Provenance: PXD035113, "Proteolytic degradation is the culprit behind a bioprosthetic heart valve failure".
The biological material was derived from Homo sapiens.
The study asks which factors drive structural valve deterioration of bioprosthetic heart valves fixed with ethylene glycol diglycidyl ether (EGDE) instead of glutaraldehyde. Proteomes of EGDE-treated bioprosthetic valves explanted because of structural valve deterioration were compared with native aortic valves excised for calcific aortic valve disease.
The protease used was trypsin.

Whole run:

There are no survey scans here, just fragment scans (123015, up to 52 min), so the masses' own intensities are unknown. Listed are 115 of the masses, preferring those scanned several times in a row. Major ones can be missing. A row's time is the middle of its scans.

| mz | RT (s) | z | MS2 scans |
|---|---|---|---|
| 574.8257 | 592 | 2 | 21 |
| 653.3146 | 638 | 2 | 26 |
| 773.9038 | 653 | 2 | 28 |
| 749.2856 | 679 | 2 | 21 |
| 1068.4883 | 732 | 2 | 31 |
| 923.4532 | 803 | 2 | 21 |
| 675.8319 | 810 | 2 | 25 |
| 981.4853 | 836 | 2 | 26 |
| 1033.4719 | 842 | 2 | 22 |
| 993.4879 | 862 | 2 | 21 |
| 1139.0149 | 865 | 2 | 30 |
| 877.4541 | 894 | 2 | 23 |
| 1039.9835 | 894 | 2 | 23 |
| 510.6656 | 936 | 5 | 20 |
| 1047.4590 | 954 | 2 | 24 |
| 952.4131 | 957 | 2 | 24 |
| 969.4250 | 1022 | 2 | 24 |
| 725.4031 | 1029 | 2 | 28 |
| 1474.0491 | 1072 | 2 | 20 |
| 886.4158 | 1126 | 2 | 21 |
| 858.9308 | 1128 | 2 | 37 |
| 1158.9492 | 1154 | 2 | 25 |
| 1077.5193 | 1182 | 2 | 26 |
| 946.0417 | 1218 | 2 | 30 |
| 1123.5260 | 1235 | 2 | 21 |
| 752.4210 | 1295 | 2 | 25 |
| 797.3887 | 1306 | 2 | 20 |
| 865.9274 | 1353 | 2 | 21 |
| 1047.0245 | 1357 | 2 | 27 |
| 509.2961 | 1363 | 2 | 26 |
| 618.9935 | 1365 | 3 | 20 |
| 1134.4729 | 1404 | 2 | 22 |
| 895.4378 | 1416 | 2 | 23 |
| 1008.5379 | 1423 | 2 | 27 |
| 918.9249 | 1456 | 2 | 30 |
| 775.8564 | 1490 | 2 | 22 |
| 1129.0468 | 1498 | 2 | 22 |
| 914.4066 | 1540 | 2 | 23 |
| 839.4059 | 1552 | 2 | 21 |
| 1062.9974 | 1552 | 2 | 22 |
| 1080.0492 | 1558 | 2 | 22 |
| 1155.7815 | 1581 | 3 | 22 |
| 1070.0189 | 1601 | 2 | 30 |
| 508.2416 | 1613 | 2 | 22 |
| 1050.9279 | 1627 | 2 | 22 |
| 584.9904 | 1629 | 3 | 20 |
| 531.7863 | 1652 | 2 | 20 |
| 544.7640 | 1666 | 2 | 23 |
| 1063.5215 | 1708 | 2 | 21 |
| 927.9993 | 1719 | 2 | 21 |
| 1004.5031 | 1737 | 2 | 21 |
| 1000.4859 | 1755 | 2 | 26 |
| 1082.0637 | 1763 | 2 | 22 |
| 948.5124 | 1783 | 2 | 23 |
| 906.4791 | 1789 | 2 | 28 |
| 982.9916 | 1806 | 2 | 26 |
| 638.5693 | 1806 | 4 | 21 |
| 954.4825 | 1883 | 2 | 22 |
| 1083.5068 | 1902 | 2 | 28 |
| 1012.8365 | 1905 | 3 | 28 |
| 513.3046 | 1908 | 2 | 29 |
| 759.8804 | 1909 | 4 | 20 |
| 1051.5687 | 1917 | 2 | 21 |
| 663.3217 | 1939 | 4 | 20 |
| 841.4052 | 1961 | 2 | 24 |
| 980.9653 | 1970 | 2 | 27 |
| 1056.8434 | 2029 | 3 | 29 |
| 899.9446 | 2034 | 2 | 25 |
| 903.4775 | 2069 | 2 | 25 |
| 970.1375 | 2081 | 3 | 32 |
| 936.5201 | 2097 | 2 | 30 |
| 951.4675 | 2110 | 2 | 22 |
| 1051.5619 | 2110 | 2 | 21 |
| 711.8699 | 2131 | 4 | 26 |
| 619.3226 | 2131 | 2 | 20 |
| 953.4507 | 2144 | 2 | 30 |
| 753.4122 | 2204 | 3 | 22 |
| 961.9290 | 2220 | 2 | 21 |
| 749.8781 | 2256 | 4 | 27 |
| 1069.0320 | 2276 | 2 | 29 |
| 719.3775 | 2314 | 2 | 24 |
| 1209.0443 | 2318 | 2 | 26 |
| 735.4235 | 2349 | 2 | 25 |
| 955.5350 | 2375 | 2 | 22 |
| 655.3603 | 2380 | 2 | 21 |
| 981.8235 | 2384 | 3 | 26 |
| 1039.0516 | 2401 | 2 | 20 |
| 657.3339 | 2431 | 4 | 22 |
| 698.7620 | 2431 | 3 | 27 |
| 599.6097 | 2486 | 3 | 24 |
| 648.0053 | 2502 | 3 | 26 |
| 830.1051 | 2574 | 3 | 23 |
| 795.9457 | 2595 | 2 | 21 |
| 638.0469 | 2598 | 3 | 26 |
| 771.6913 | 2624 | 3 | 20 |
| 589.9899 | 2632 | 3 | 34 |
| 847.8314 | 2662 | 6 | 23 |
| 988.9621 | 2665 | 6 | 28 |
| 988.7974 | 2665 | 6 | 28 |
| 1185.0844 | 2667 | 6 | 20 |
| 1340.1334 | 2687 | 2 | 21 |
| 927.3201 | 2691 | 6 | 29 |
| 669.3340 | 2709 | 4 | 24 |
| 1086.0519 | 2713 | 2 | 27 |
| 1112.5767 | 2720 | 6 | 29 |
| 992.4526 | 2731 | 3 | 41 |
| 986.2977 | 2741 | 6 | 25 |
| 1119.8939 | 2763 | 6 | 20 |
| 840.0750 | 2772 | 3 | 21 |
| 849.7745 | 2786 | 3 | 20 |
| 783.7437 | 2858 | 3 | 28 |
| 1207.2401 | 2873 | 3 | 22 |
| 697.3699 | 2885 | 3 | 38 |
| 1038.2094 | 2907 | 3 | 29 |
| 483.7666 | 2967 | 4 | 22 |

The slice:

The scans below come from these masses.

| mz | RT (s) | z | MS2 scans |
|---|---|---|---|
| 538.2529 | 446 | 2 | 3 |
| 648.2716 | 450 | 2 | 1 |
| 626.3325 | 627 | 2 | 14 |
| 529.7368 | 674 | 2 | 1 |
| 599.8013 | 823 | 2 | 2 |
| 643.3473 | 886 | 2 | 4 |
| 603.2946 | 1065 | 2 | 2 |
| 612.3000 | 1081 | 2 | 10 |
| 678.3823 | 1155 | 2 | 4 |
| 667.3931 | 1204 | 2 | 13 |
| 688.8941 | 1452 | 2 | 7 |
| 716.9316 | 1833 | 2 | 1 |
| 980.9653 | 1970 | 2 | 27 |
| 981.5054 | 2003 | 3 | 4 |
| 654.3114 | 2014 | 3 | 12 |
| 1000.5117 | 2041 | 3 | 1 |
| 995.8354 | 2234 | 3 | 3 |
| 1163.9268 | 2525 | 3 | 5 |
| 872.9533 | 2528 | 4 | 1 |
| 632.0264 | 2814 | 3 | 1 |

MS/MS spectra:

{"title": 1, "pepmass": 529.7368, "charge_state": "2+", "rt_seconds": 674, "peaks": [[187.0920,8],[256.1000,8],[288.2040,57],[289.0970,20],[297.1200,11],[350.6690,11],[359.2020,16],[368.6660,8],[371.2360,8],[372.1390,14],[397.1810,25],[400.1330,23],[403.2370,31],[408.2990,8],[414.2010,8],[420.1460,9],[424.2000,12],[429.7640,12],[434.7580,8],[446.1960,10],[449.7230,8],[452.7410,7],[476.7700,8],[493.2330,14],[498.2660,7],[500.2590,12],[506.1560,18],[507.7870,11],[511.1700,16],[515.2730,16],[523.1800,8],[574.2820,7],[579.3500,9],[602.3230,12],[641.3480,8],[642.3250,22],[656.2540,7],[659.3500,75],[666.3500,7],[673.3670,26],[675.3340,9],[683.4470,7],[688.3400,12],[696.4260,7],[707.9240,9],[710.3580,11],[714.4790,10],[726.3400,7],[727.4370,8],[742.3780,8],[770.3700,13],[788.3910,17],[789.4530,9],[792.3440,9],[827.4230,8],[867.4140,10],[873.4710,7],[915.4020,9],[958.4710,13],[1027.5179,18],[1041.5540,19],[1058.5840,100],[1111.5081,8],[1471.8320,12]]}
Assignment: C[Carbamidomethyl]AGQ[Ammonia-loss]QQDIR
Confidence in the match: leaning, 75%
What each peak is: y2 288.2040; b3 289.0970; internal GQ[Ammonia-loss]Q 297.1200; b4 400.1330; y3 403.2370; y7(2+) 414.2010; y8(2+) 449.7230; b5-17 511.1700; y5-18 641.3480; y5-17 642.3250; b6 656.2540; y5 659.3500; y6 770.3700

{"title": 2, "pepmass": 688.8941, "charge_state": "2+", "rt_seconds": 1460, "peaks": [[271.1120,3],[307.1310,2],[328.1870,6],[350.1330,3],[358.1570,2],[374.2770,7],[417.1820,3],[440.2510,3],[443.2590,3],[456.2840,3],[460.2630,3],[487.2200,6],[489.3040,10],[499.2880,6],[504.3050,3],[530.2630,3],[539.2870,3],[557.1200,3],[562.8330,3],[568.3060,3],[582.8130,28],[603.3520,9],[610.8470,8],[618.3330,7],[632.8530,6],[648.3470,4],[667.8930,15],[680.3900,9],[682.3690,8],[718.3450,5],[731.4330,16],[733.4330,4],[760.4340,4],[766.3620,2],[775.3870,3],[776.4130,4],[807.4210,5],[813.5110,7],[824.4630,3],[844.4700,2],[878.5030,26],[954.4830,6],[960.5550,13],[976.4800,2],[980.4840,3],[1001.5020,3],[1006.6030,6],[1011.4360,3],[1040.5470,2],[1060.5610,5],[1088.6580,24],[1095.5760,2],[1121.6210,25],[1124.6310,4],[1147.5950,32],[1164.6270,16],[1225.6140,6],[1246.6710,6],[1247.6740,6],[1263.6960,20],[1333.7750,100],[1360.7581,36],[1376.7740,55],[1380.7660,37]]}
Assignment: LVDK[Carbamyl]FLEDVKK
Confidence in the match: fairly confident, 90%
What each peak is: b3 328.1870; y3 374.2770; y4 489.3040; b4 499.2880; y9(2+) 582.8130; y6 731.4330; y7 878.5030; y9-17 1147.5950; y9 1164.6270; y10-17 1246.6710; y10-17+i 1247.6740; y10 1263.6960; precursor 1376.7740

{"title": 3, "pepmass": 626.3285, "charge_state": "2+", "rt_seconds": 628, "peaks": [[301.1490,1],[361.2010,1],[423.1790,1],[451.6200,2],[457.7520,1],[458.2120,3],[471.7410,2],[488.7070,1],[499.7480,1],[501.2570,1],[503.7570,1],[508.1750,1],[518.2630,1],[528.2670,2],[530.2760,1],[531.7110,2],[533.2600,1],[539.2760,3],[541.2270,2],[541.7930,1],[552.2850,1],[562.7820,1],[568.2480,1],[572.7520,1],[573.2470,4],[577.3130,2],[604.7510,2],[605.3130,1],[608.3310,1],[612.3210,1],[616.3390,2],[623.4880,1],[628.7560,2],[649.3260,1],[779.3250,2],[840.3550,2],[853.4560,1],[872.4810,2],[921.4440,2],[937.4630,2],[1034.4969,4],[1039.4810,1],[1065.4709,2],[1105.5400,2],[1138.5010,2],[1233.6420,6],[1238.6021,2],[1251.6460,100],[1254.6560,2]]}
Assignment: WRN[Deamidated]DGKLYAK
Confidence in the match: doubtful, 30%
What each peak is: b3 458.2120; b4 573.2470; b8 1034.4969; b9 1105.5400; precursor 1251.6460

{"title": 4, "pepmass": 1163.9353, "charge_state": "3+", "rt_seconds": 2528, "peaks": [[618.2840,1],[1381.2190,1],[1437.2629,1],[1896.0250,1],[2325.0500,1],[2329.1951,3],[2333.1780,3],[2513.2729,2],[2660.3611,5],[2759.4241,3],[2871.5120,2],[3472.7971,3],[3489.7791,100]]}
Assignment: DQFNLIVFSTEATQWRPSLVPASAENVN[Deamidated]KAR
Confidence in the match: doubtful, 20%
Alternative assignments: DQFNLIVFSTEATQWRPSLVPASAEN[Deamidated]VNKAR, doubtful, 20%
What each peak is (first sequence): b5 618.2840; y17 1896.0250; b20 2333.1780; y23 2513.2729; y24 2660.3611; y25 2759.4241; precursor 3489.7791

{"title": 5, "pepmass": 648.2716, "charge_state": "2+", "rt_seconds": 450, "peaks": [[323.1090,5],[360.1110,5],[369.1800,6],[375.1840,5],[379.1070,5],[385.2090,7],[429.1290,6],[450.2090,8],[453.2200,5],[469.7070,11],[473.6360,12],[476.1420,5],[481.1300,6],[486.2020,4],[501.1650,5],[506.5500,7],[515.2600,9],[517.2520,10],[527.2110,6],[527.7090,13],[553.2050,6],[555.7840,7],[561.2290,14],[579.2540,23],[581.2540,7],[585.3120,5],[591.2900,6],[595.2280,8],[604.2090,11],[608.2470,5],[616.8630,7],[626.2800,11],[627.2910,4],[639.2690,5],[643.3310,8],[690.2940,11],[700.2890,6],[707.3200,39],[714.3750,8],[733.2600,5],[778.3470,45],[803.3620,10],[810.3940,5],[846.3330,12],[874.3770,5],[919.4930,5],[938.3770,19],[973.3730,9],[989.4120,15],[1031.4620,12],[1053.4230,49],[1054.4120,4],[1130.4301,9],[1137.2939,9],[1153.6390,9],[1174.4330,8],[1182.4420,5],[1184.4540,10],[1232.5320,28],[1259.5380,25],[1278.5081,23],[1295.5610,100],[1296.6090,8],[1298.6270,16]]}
Assignment: LEDC[Carbamidomethyl]AQEQM[Oxidation]R
Confidence in the match: confident, 99%
What each peak is: y3 450.2090; internal EDC[Carbamidomethyl]A 476.1420; y8(2+) 527.2110; y4 579.2540; precursor-18(2+) 639.2690; y5-17 690.2940; y5 707.3200; y6 778.3470; b7 846.3330; y7-64 874.3770; y7 938.3770; y8-64 989.4120; y8 1053.4230; y9 1182.4420

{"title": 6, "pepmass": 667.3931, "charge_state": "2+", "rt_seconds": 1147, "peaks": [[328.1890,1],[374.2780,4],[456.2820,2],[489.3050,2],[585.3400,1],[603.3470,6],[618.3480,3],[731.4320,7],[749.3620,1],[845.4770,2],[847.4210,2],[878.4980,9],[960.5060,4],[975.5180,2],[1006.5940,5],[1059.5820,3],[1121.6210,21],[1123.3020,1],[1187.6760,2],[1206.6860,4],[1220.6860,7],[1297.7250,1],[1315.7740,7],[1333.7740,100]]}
Relative to scan 2, this peptide measures about 43.00 Da lighter. The peaks in common include scan 2's b3, y3, y4, y6 and y7. Shifted by that mass: scan 2's b4 to 456.2820, y9 to 1121.6210, y10 to 1220.6860.
Assignment: LVDKFLEDVKK
Confidence in the match: confident, 99%
What each peak is: b3 328.1890; y3 374.2780; b4 456.2820; y4 489.3050; b5-18 585.3400; b5 603.3470; y5 618.3480; y6 731.4320; b7 845.4770; y7 878.4980; b8 960.5060; y8 1006.5940; b9 1059.5820; y9 1121.6210; b10 1187.6760; y10 1220.6860; precursor 1333.7740

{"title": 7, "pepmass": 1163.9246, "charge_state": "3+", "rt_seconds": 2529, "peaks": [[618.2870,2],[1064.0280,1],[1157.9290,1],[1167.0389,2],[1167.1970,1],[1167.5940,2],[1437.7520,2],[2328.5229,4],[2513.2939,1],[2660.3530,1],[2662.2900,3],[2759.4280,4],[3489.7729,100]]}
Assignment: DQFNLIVFSTEATQ[Deamidated]WRPSLVPASAENVNKAR
Confidence in the match: doubtful, 15%
Alternative assignments: DQFNLIVFSTEATQWRPSLVPASAENVN[Deamidated]KAR, doubtful, 10%; DQFNLIVFSTEATQWRPSLVPASAEN[Deamidated]VNKAR, doubtful, 10%
What each peak is (first sequence): b5 618.2870; precursor-18(3+) 1157.9290; b20(2+) 1167.5940; y23 2513.2939; b24 2660.3530; y25 2759.4280

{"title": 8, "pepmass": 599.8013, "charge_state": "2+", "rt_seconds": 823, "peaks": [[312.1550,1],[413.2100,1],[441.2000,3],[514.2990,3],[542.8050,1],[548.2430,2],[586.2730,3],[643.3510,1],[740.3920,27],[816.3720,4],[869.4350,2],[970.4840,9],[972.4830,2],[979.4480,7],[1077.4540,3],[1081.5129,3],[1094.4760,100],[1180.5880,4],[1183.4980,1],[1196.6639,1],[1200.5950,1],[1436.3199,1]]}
Assignment: VETEPEPELR
Confidence in the match: confident, 99%
What each peak is: b3-18 312.1550; b4-18 441.2000; y4 514.2990; y6 740.3920; y7 869.4350; y8 970.4840; y9-18 1081.5129

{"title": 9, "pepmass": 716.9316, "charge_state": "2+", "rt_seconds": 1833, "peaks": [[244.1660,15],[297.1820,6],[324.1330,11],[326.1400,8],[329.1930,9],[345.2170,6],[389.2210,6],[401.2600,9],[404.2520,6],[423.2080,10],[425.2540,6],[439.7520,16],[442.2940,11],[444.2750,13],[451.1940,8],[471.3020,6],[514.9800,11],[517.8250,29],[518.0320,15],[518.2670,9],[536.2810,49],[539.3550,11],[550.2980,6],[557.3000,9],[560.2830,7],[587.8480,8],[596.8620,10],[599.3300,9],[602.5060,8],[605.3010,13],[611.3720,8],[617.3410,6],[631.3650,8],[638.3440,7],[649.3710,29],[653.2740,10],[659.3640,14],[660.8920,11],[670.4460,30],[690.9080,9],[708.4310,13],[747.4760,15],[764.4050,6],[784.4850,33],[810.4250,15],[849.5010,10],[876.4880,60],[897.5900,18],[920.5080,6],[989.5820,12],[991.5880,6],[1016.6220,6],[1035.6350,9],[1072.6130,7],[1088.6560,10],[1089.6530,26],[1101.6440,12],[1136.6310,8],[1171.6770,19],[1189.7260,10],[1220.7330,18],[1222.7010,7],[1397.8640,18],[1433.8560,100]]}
Assignment: LVGEHLNIIVTPK
Confidence in the match: confident, 99%
What each peak is: y2 244.1660; internal GEH 324.1330; y3 345.2170; y4 444.2750; y9(2+) 517.8250; b5-18 518.2670; b5 536.2810; y5-18 539.3550; b6-18 631.3650; b6 649.3710; y6 670.4460; y7 784.4850; b8 876.4880; y8 897.5900; b9 989.5820; y9-18 1016.6220; b10 1088.6560; b11-18 1171.6770

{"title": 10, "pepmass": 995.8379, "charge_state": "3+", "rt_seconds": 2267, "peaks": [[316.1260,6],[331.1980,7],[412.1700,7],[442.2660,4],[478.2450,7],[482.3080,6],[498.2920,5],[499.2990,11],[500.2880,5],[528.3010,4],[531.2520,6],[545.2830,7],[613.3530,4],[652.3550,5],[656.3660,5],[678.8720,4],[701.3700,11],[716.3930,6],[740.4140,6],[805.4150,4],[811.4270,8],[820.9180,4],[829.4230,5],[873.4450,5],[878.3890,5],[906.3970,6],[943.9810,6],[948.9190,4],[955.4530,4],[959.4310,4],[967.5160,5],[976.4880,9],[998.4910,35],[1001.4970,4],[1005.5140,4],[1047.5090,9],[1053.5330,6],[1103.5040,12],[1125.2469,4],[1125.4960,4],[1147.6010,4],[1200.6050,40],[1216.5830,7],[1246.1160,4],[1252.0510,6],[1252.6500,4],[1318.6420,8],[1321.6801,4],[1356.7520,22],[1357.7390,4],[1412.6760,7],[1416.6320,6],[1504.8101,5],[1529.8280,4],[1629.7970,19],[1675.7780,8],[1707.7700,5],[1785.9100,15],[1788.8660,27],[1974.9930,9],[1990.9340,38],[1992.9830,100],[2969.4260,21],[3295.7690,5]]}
Assignment: [Carbamyl]-SVLRPSQFGGQPC[Carbamidomethyl]TAPLVAFQPC[Carbamidomethyl]IPSK
Confidence in the match: doubtful, 35%
What each peak is: y3 331.1980; b4 499.2990; y12(2+) 678.8720; y6 701.3700; b7 811.4270; y7 829.4230; y8 976.4880; b9-17 998.4910; b19(2+) 1005.5140; y9 1047.5090; b11 1200.6050; y12 1356.7520; b15 1629.7970; y16 1785.9100; b19-17 1992.9830

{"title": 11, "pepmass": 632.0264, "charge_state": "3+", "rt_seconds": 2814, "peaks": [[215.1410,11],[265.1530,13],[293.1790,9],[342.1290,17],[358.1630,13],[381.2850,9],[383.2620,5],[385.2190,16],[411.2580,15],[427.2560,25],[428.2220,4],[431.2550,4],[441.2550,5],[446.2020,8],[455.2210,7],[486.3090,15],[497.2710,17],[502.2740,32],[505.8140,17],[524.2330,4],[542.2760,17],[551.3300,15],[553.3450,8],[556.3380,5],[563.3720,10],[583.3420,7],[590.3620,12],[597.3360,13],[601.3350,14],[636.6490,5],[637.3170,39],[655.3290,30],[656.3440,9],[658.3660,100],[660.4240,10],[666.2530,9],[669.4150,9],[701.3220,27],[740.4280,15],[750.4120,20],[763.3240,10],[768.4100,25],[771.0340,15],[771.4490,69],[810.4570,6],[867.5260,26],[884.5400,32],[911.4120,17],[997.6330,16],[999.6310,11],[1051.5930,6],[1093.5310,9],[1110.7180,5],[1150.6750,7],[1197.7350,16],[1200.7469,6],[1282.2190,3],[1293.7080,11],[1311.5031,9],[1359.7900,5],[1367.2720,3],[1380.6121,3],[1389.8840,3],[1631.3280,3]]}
Assignment: EIPDEISILLLGVAHFK
Confidence in the match: confident, 99%
What each peak is: a2 215.1410; internal PDE 342.1290; internal DEI 358.1630; internal LLGV 383.2620; b4 455.2210; y4 502.2740; y11-18(2+) 590.3620; y5 601.3350; internal PDEISI 655.3290; y6 658.3660; y7 771.4490; y8-17 867.5260; y8 884.5400; y9 997.6330; y10 1110.7180; y11 1197.7350; b12 1293.7080

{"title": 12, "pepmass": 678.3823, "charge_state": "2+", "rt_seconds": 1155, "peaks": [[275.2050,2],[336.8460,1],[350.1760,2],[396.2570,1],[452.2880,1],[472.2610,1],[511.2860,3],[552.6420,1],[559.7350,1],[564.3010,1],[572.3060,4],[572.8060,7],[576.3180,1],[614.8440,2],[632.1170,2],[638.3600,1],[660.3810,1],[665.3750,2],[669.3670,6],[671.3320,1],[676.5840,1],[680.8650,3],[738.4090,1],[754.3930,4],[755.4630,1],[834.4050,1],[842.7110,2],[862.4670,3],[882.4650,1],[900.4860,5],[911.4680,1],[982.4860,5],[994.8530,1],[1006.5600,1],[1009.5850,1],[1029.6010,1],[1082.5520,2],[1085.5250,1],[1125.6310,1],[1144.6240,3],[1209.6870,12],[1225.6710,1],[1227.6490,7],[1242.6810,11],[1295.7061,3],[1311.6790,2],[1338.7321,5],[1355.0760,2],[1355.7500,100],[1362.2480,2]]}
Compared with scan 6, this peptide measures about 21.98 Da heavier. Moved by the same mass: scan 6's b8 to 982.4860, y4 to 511.2860, y7 to 900.4860, y10 to 1242.6810.
Assignment: LVDKFLEDVKK + a sodium ion in place of a proton (+21.982 Da) (site open)
Confidence in the match: fairly confident, 90%
What each peak is: y2 275.2050; y4 511.2860; y9(2+) 572.3060; precursor-18(2+) 669.3670; y7-18 882.4650; y7 900.4860; b8 982.4860; y10 1242.6810; precursor 1355.7500

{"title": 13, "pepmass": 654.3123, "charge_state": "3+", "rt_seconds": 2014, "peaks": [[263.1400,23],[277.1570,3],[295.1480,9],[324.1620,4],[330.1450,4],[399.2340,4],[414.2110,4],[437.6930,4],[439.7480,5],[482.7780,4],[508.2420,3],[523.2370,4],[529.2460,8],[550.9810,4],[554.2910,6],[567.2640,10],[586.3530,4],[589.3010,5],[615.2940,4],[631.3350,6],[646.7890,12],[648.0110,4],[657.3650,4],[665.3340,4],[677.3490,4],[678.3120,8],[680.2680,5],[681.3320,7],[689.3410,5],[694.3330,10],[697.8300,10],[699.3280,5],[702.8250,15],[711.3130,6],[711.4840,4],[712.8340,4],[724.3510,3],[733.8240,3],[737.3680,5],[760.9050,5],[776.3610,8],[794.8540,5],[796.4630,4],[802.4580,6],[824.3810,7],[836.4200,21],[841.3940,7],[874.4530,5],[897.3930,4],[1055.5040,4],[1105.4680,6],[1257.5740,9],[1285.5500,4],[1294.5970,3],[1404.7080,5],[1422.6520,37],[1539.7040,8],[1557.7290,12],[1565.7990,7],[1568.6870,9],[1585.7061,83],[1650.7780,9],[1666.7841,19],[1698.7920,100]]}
Assignment: unidentified

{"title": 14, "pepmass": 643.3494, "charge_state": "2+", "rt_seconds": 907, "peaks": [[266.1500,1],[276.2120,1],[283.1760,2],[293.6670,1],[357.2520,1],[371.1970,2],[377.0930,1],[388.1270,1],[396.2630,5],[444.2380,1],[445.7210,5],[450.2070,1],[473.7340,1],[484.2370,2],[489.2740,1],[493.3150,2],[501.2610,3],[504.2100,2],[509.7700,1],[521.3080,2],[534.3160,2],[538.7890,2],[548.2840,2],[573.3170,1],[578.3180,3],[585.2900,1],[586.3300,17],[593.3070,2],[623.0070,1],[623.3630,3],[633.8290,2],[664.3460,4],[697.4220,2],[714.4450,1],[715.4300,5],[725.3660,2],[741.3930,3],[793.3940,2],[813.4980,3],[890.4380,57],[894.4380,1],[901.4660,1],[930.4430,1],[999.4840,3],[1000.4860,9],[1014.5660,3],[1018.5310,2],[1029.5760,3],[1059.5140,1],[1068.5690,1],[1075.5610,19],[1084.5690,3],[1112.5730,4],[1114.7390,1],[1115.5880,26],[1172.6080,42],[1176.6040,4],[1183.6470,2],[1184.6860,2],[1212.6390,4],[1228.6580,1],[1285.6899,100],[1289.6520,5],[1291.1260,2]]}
Assignment: [Carbamidomethyl]-IPKPEASFSPR
Confidence in the match: tentative, 60%
Alternative assignments: IPK[Carbamidomethyl]PEASFSPR, doubtful, 15%
What each peak is (first sequence): b3 396.2630; y8(2+) 445.7210; b4 493.3150; y9-17(2+) 501.2610; y9(2+) 509.7700; y5 593.3070; y6 664.3460; y7 793.3940; y8 890.4380; y9 1018.5310; y10 1115.5880; precursor 1285.6899

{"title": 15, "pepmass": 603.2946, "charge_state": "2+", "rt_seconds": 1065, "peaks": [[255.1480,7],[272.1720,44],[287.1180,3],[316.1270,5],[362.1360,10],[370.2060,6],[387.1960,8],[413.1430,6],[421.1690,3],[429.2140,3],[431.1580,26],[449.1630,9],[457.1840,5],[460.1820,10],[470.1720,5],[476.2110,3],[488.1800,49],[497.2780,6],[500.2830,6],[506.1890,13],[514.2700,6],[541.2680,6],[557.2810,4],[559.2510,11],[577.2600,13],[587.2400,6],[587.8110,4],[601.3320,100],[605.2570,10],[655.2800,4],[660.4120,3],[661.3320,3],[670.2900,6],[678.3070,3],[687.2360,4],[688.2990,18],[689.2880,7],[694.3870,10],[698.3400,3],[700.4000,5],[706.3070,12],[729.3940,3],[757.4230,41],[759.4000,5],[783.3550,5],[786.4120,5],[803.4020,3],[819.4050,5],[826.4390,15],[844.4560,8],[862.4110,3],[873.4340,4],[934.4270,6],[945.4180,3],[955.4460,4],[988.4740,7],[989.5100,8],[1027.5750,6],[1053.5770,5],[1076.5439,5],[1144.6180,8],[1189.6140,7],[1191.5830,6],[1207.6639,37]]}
Assignment: ESYS[Dehydrated]GVTLDPR
Confidence in the match: fairly confident, 85%
What each peak is: y2-17 255.1480; y2 272.1720; b3-18 362.1360; y7-18(2+) 370.2060; y3 387.1960; a4 421.1690; b4-18 431.1580; b4 449.1630; b5-18 488.1800; y4 500.2830; b5 506.1890; a6 577.2600; b6-18 587.2400; y5 601.3320; b6 605.2570; a7 678.3070; b7-18 688.2990; y6 700.4000; b7 706.3070; y7 757.4230; y8 826.4390; b9 934.4270; y9 989.5100; y10 1076.5439

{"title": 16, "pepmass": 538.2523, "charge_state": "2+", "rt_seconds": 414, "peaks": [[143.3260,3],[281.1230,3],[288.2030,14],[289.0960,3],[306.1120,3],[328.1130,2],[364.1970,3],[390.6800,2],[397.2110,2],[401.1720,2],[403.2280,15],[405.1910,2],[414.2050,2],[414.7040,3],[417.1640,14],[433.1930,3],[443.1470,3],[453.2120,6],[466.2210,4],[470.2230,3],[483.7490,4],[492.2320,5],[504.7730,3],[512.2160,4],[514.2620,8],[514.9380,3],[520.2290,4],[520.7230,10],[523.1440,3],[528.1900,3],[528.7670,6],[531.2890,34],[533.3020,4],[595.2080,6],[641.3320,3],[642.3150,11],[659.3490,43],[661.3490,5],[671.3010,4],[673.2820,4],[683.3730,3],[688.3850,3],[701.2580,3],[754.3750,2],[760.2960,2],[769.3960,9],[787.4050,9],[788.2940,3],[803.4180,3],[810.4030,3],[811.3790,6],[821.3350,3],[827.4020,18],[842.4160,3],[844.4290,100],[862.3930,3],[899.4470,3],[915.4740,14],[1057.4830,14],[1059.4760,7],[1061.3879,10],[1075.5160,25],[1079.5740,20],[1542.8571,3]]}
Assignment: C[Carbamidomethyl]AGQQQDIR
Confidence in the match: confident, 99%
What each peak is: y2 288.2030; b3 289.0960; y3 403.2280; y7-17(2+) 414.2050; y4-17 514.2620; b5-17 528.1900; y4 531.2890; y5-18 641.3320; y5-17 642.3150; y5 659.3490; b6 673.2820; y6-18 769.3960; y6 787.4050; b7 788.2940; y7-17 827.4020; y7 844.4290; y8 915.4740

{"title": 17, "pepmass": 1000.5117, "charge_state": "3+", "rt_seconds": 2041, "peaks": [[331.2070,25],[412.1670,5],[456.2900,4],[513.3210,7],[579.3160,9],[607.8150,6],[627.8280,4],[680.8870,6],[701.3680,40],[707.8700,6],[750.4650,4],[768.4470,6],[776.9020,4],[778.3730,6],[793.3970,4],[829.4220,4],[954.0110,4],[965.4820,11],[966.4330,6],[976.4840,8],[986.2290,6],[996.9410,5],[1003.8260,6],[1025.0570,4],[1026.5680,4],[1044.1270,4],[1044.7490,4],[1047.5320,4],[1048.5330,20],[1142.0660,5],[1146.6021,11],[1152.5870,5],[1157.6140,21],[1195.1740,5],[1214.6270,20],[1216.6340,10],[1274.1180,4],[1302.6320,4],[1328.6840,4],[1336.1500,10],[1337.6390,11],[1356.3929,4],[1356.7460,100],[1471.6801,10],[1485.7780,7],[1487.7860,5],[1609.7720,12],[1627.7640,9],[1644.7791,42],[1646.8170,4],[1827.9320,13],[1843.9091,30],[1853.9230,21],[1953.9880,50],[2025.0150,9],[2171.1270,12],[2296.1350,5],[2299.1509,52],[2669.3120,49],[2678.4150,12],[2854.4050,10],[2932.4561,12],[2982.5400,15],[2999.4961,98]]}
Assignment: unassigned

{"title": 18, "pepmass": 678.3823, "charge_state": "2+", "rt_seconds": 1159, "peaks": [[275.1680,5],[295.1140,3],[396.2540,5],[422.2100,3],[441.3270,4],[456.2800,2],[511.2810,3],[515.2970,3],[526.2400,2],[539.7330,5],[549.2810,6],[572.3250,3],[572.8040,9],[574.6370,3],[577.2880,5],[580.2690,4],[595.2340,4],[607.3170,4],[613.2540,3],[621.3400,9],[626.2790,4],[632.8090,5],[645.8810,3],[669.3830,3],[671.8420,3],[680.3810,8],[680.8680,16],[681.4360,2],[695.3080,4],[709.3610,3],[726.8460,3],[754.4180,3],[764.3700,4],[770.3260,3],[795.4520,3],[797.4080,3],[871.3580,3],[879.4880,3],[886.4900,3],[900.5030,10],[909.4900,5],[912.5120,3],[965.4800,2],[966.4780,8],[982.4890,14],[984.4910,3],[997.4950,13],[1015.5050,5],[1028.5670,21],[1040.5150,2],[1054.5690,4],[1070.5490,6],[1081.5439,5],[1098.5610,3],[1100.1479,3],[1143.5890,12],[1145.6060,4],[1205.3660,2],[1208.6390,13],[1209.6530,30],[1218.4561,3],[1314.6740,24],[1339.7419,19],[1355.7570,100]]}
Compared with scan 6, this peptide measures about 21.98 Da heavier. Recurring here: that scan's b4. Shifted by that mass: scan 6's b8 to 982.4890, b9 to 1081.5439, b10 to 1209.6530, y8 to 1028.5670, y9 to 1143.5890.
Assignment: LVDKFLEDVKK, carrying a sodium ion in place of a proton (+21.982 Da) at an undetermined site
Confidence in the match: fairly confident, 90%
What each peak is: b4 456.2800; precursor-18(2+) 669.3830; b8 982.4890; y8 1028.5670; b9 1081.5439; y9 1143.5890; b10 1209.6530

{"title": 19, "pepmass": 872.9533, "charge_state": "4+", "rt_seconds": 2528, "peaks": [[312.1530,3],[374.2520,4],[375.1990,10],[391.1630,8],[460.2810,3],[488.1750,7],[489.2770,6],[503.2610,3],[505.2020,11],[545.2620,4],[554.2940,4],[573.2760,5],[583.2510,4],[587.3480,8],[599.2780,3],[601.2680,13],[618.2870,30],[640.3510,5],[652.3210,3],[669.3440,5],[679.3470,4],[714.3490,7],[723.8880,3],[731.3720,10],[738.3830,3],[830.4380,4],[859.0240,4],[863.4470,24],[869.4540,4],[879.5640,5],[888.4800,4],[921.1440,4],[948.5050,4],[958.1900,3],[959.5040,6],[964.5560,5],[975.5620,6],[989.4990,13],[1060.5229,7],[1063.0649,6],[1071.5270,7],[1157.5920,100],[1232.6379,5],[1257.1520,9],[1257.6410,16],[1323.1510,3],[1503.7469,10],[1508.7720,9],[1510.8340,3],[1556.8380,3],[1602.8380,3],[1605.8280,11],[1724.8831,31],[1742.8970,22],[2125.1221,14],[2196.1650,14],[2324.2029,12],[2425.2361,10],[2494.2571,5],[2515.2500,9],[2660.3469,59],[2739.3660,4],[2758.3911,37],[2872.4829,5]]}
Assignment: DQFNLIVFSTEATQWRPSLVPASAENVNKAR
Confidence in the match: fairly confident, 90%
What each peak is: y3 374.2520; internal FNL 375.1990; b3 391.1630; b4-17 488.1750; internal QFNL 503.2610; b4 505.2020; b5-17 601.2680; b5 618.2870; b6-17 714.3490; b6 731.3720; b7 830.4380; b8-18 959.5040; y21 2324.2029; y22 2425.2361; y23-18 2494.2571; y25 2758.3911

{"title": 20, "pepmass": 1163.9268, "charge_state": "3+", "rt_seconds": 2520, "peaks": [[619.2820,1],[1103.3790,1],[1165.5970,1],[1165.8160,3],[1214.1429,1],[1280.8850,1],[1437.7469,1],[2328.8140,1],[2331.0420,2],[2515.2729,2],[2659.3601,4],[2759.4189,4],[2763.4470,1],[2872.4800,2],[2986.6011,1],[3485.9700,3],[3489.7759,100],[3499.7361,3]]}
Assignment: DQFNLIVFSTEATQWRPSLVPASAENVN[Deamidated]KAR
Confidence in the match: doubtful, 15%
Alternative assignments: DQFNLIVFSTEATQWRPSLVPASAEN[Deamidated]VNKAR, doubtful, 15%; DQFN[Deamidated]LIVFSTEATQWRPSLVPASAENVNKAR, doubtful, 5%
What each peak is (first sequence): b10 1165.5970; b24 2659.3601; y25 2759.4189; y26 2872.4800; precursor 3489.7759

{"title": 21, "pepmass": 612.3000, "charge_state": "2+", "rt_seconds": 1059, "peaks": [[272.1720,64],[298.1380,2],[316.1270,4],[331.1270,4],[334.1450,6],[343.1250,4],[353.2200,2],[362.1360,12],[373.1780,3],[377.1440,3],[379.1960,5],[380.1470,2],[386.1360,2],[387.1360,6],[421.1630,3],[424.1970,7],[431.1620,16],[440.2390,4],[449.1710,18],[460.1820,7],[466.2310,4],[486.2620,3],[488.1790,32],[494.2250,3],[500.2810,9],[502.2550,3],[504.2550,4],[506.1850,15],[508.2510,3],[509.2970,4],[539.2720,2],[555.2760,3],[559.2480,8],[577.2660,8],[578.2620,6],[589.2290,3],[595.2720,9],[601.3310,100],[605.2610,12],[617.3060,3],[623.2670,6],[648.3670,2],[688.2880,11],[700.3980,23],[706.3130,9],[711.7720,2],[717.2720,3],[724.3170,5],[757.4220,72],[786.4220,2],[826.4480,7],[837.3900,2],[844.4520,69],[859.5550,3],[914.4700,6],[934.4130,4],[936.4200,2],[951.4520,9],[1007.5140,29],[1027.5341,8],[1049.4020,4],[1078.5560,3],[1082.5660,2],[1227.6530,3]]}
Compared with scan 15, the neutral mass is about 18.01 Da heavier. Shared peaks include that scan's y2, y4, y5, y6 and y7. Shifted by that mass: that scan's b6 to 623.2670, b7 to 724.3170, y8 to 844.4520, y9 to 1007.5140.
Assignment: ESYSGVTLDPR
Confidence in the match: confident, 99%
What each peak is: y2 272.1720; b3-18 362.1360; b3 380.1470; b4-18 449.1710; y4 500.2810; y9(2+) 504.2550; b5-18 506.1850; a6 595.2720; y5 601.3310; b6-18 605.2610; b6 623.2670; y6 700.3980; b7-18 706.3130; b7 724.3170; y7 757.4220; y8-18 826.4480; b8 837.3900; y8 844.4520; b9-18 934.4130; y9 1007.5140

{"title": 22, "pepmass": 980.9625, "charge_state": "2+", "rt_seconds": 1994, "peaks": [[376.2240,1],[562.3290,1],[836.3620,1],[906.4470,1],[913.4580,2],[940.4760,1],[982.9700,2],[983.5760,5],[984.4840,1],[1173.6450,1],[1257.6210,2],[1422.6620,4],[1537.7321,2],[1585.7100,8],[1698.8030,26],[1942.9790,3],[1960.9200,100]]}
Assignment: FFTREPQDTYHYLPF
Confidence in the match: fairly confident, 85%
What each peak is: y3 376.2240; b7 906.4470; b11 1422.6620; b12 1585.7100; b13 1698.8030; precursor 1960.9200

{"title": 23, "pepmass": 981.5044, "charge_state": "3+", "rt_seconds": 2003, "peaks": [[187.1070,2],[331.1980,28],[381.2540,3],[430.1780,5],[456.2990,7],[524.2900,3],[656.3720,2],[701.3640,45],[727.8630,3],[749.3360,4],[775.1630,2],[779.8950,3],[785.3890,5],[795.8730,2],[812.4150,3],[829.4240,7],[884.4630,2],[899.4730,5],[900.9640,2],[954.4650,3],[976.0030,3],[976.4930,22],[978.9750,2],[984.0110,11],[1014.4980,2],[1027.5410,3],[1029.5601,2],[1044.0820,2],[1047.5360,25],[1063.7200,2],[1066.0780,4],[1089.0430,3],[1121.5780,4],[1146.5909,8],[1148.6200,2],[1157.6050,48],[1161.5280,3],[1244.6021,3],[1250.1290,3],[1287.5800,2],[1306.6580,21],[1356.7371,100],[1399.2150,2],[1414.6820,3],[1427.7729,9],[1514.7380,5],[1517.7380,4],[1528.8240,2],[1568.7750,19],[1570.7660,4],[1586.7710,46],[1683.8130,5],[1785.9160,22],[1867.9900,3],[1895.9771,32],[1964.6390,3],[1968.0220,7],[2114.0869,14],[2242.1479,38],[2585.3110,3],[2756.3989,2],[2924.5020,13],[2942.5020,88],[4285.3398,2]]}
Assignment: SVLRPSQFGGQPC[Carbamidomethyl]TAPLVAFQPC[Carbamidomethyl]IPSK
Confidence in the match: confident, 99%
What each peak is: b2 187.1070; y3 331.1980; internal PC[Carbamidomethyl]TA 430.1780; b4 456.2990; y6 701.3640; b15-17(2+) 785.3890; y7 829.4240; y8 976.4930; b19(2+) 984.0110; y19(2+) 1014.4980; b10 1029.5601; y9 1047.5360; b21(2+) 1121.5780; y10 1146.5909; b11 1157.6050; b23(2+) 1250.1290; b24(2+) 1306.6580; y12 1356.7371; b13 1414.6820; y13 1427.7729; y14 1528.8240; b15-18 1568.7750; b15 1586.7710; b16 1683.8130; y16 1785.9160; a18 1867.9900; b18 1895.9771; b20 2114.0869; b21 2242.1479; y25 2756.3989; precursor 2942.5020

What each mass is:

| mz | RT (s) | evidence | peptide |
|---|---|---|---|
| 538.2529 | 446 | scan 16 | C[Carbamidomethyl]AGQQQDIR |
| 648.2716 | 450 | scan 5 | LEDC[Carbamidomethyl]AQEQM[Oxidation]R |
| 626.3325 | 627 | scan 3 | WRN[Deamidated]DGKLYAK (only a guess) |
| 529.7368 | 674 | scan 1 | C[Carbamidomethyl]AGQ[Ammonia-loss]QQDIR (uncertain) |
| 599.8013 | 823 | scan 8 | VETEPEPELR |
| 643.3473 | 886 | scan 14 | [Carbamidomethyl]-IPKPEASFSPR (uncertain) |
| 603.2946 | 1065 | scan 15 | ESYS[Dehydrated]GVTLDPR |
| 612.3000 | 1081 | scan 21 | ESYSGVTLDPR |
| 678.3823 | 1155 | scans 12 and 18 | LVDKFLEDVKK + a sodium ion in place of a proton (+21.982 Da) (site open) |
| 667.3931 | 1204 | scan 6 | LVDKFLEDVKK |
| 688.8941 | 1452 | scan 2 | LVDK[Carbamyl]FLEDVKK |
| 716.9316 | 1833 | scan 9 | LVGEHLNIIVTPK |
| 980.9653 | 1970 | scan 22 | FFTREPQDTYHYLPF |
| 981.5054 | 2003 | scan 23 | SVLRPSQFGGQPC[Carbamidomethyl]TAPLVAFQPC[Carbamidomethyl]IPSK |
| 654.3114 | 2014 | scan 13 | unassigned |
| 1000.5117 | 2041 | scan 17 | unassigned |
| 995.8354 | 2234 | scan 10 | [Carbamyl]-SVLRPSQFGGQPC[Carbamidomethyl]TAPLVAFQPC[Carbamidomethyl]IPSK (only a guess) |
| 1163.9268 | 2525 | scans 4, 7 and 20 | DQFNLIVFSTEATQWRPSLVPASAENVN[Deamidated]KAR (only a guess) |
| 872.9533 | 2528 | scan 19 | DQFNLIVFSTEATQWRPSLVPASAENVNKAR |
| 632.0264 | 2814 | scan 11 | EIPDEISILLLGVAHFK |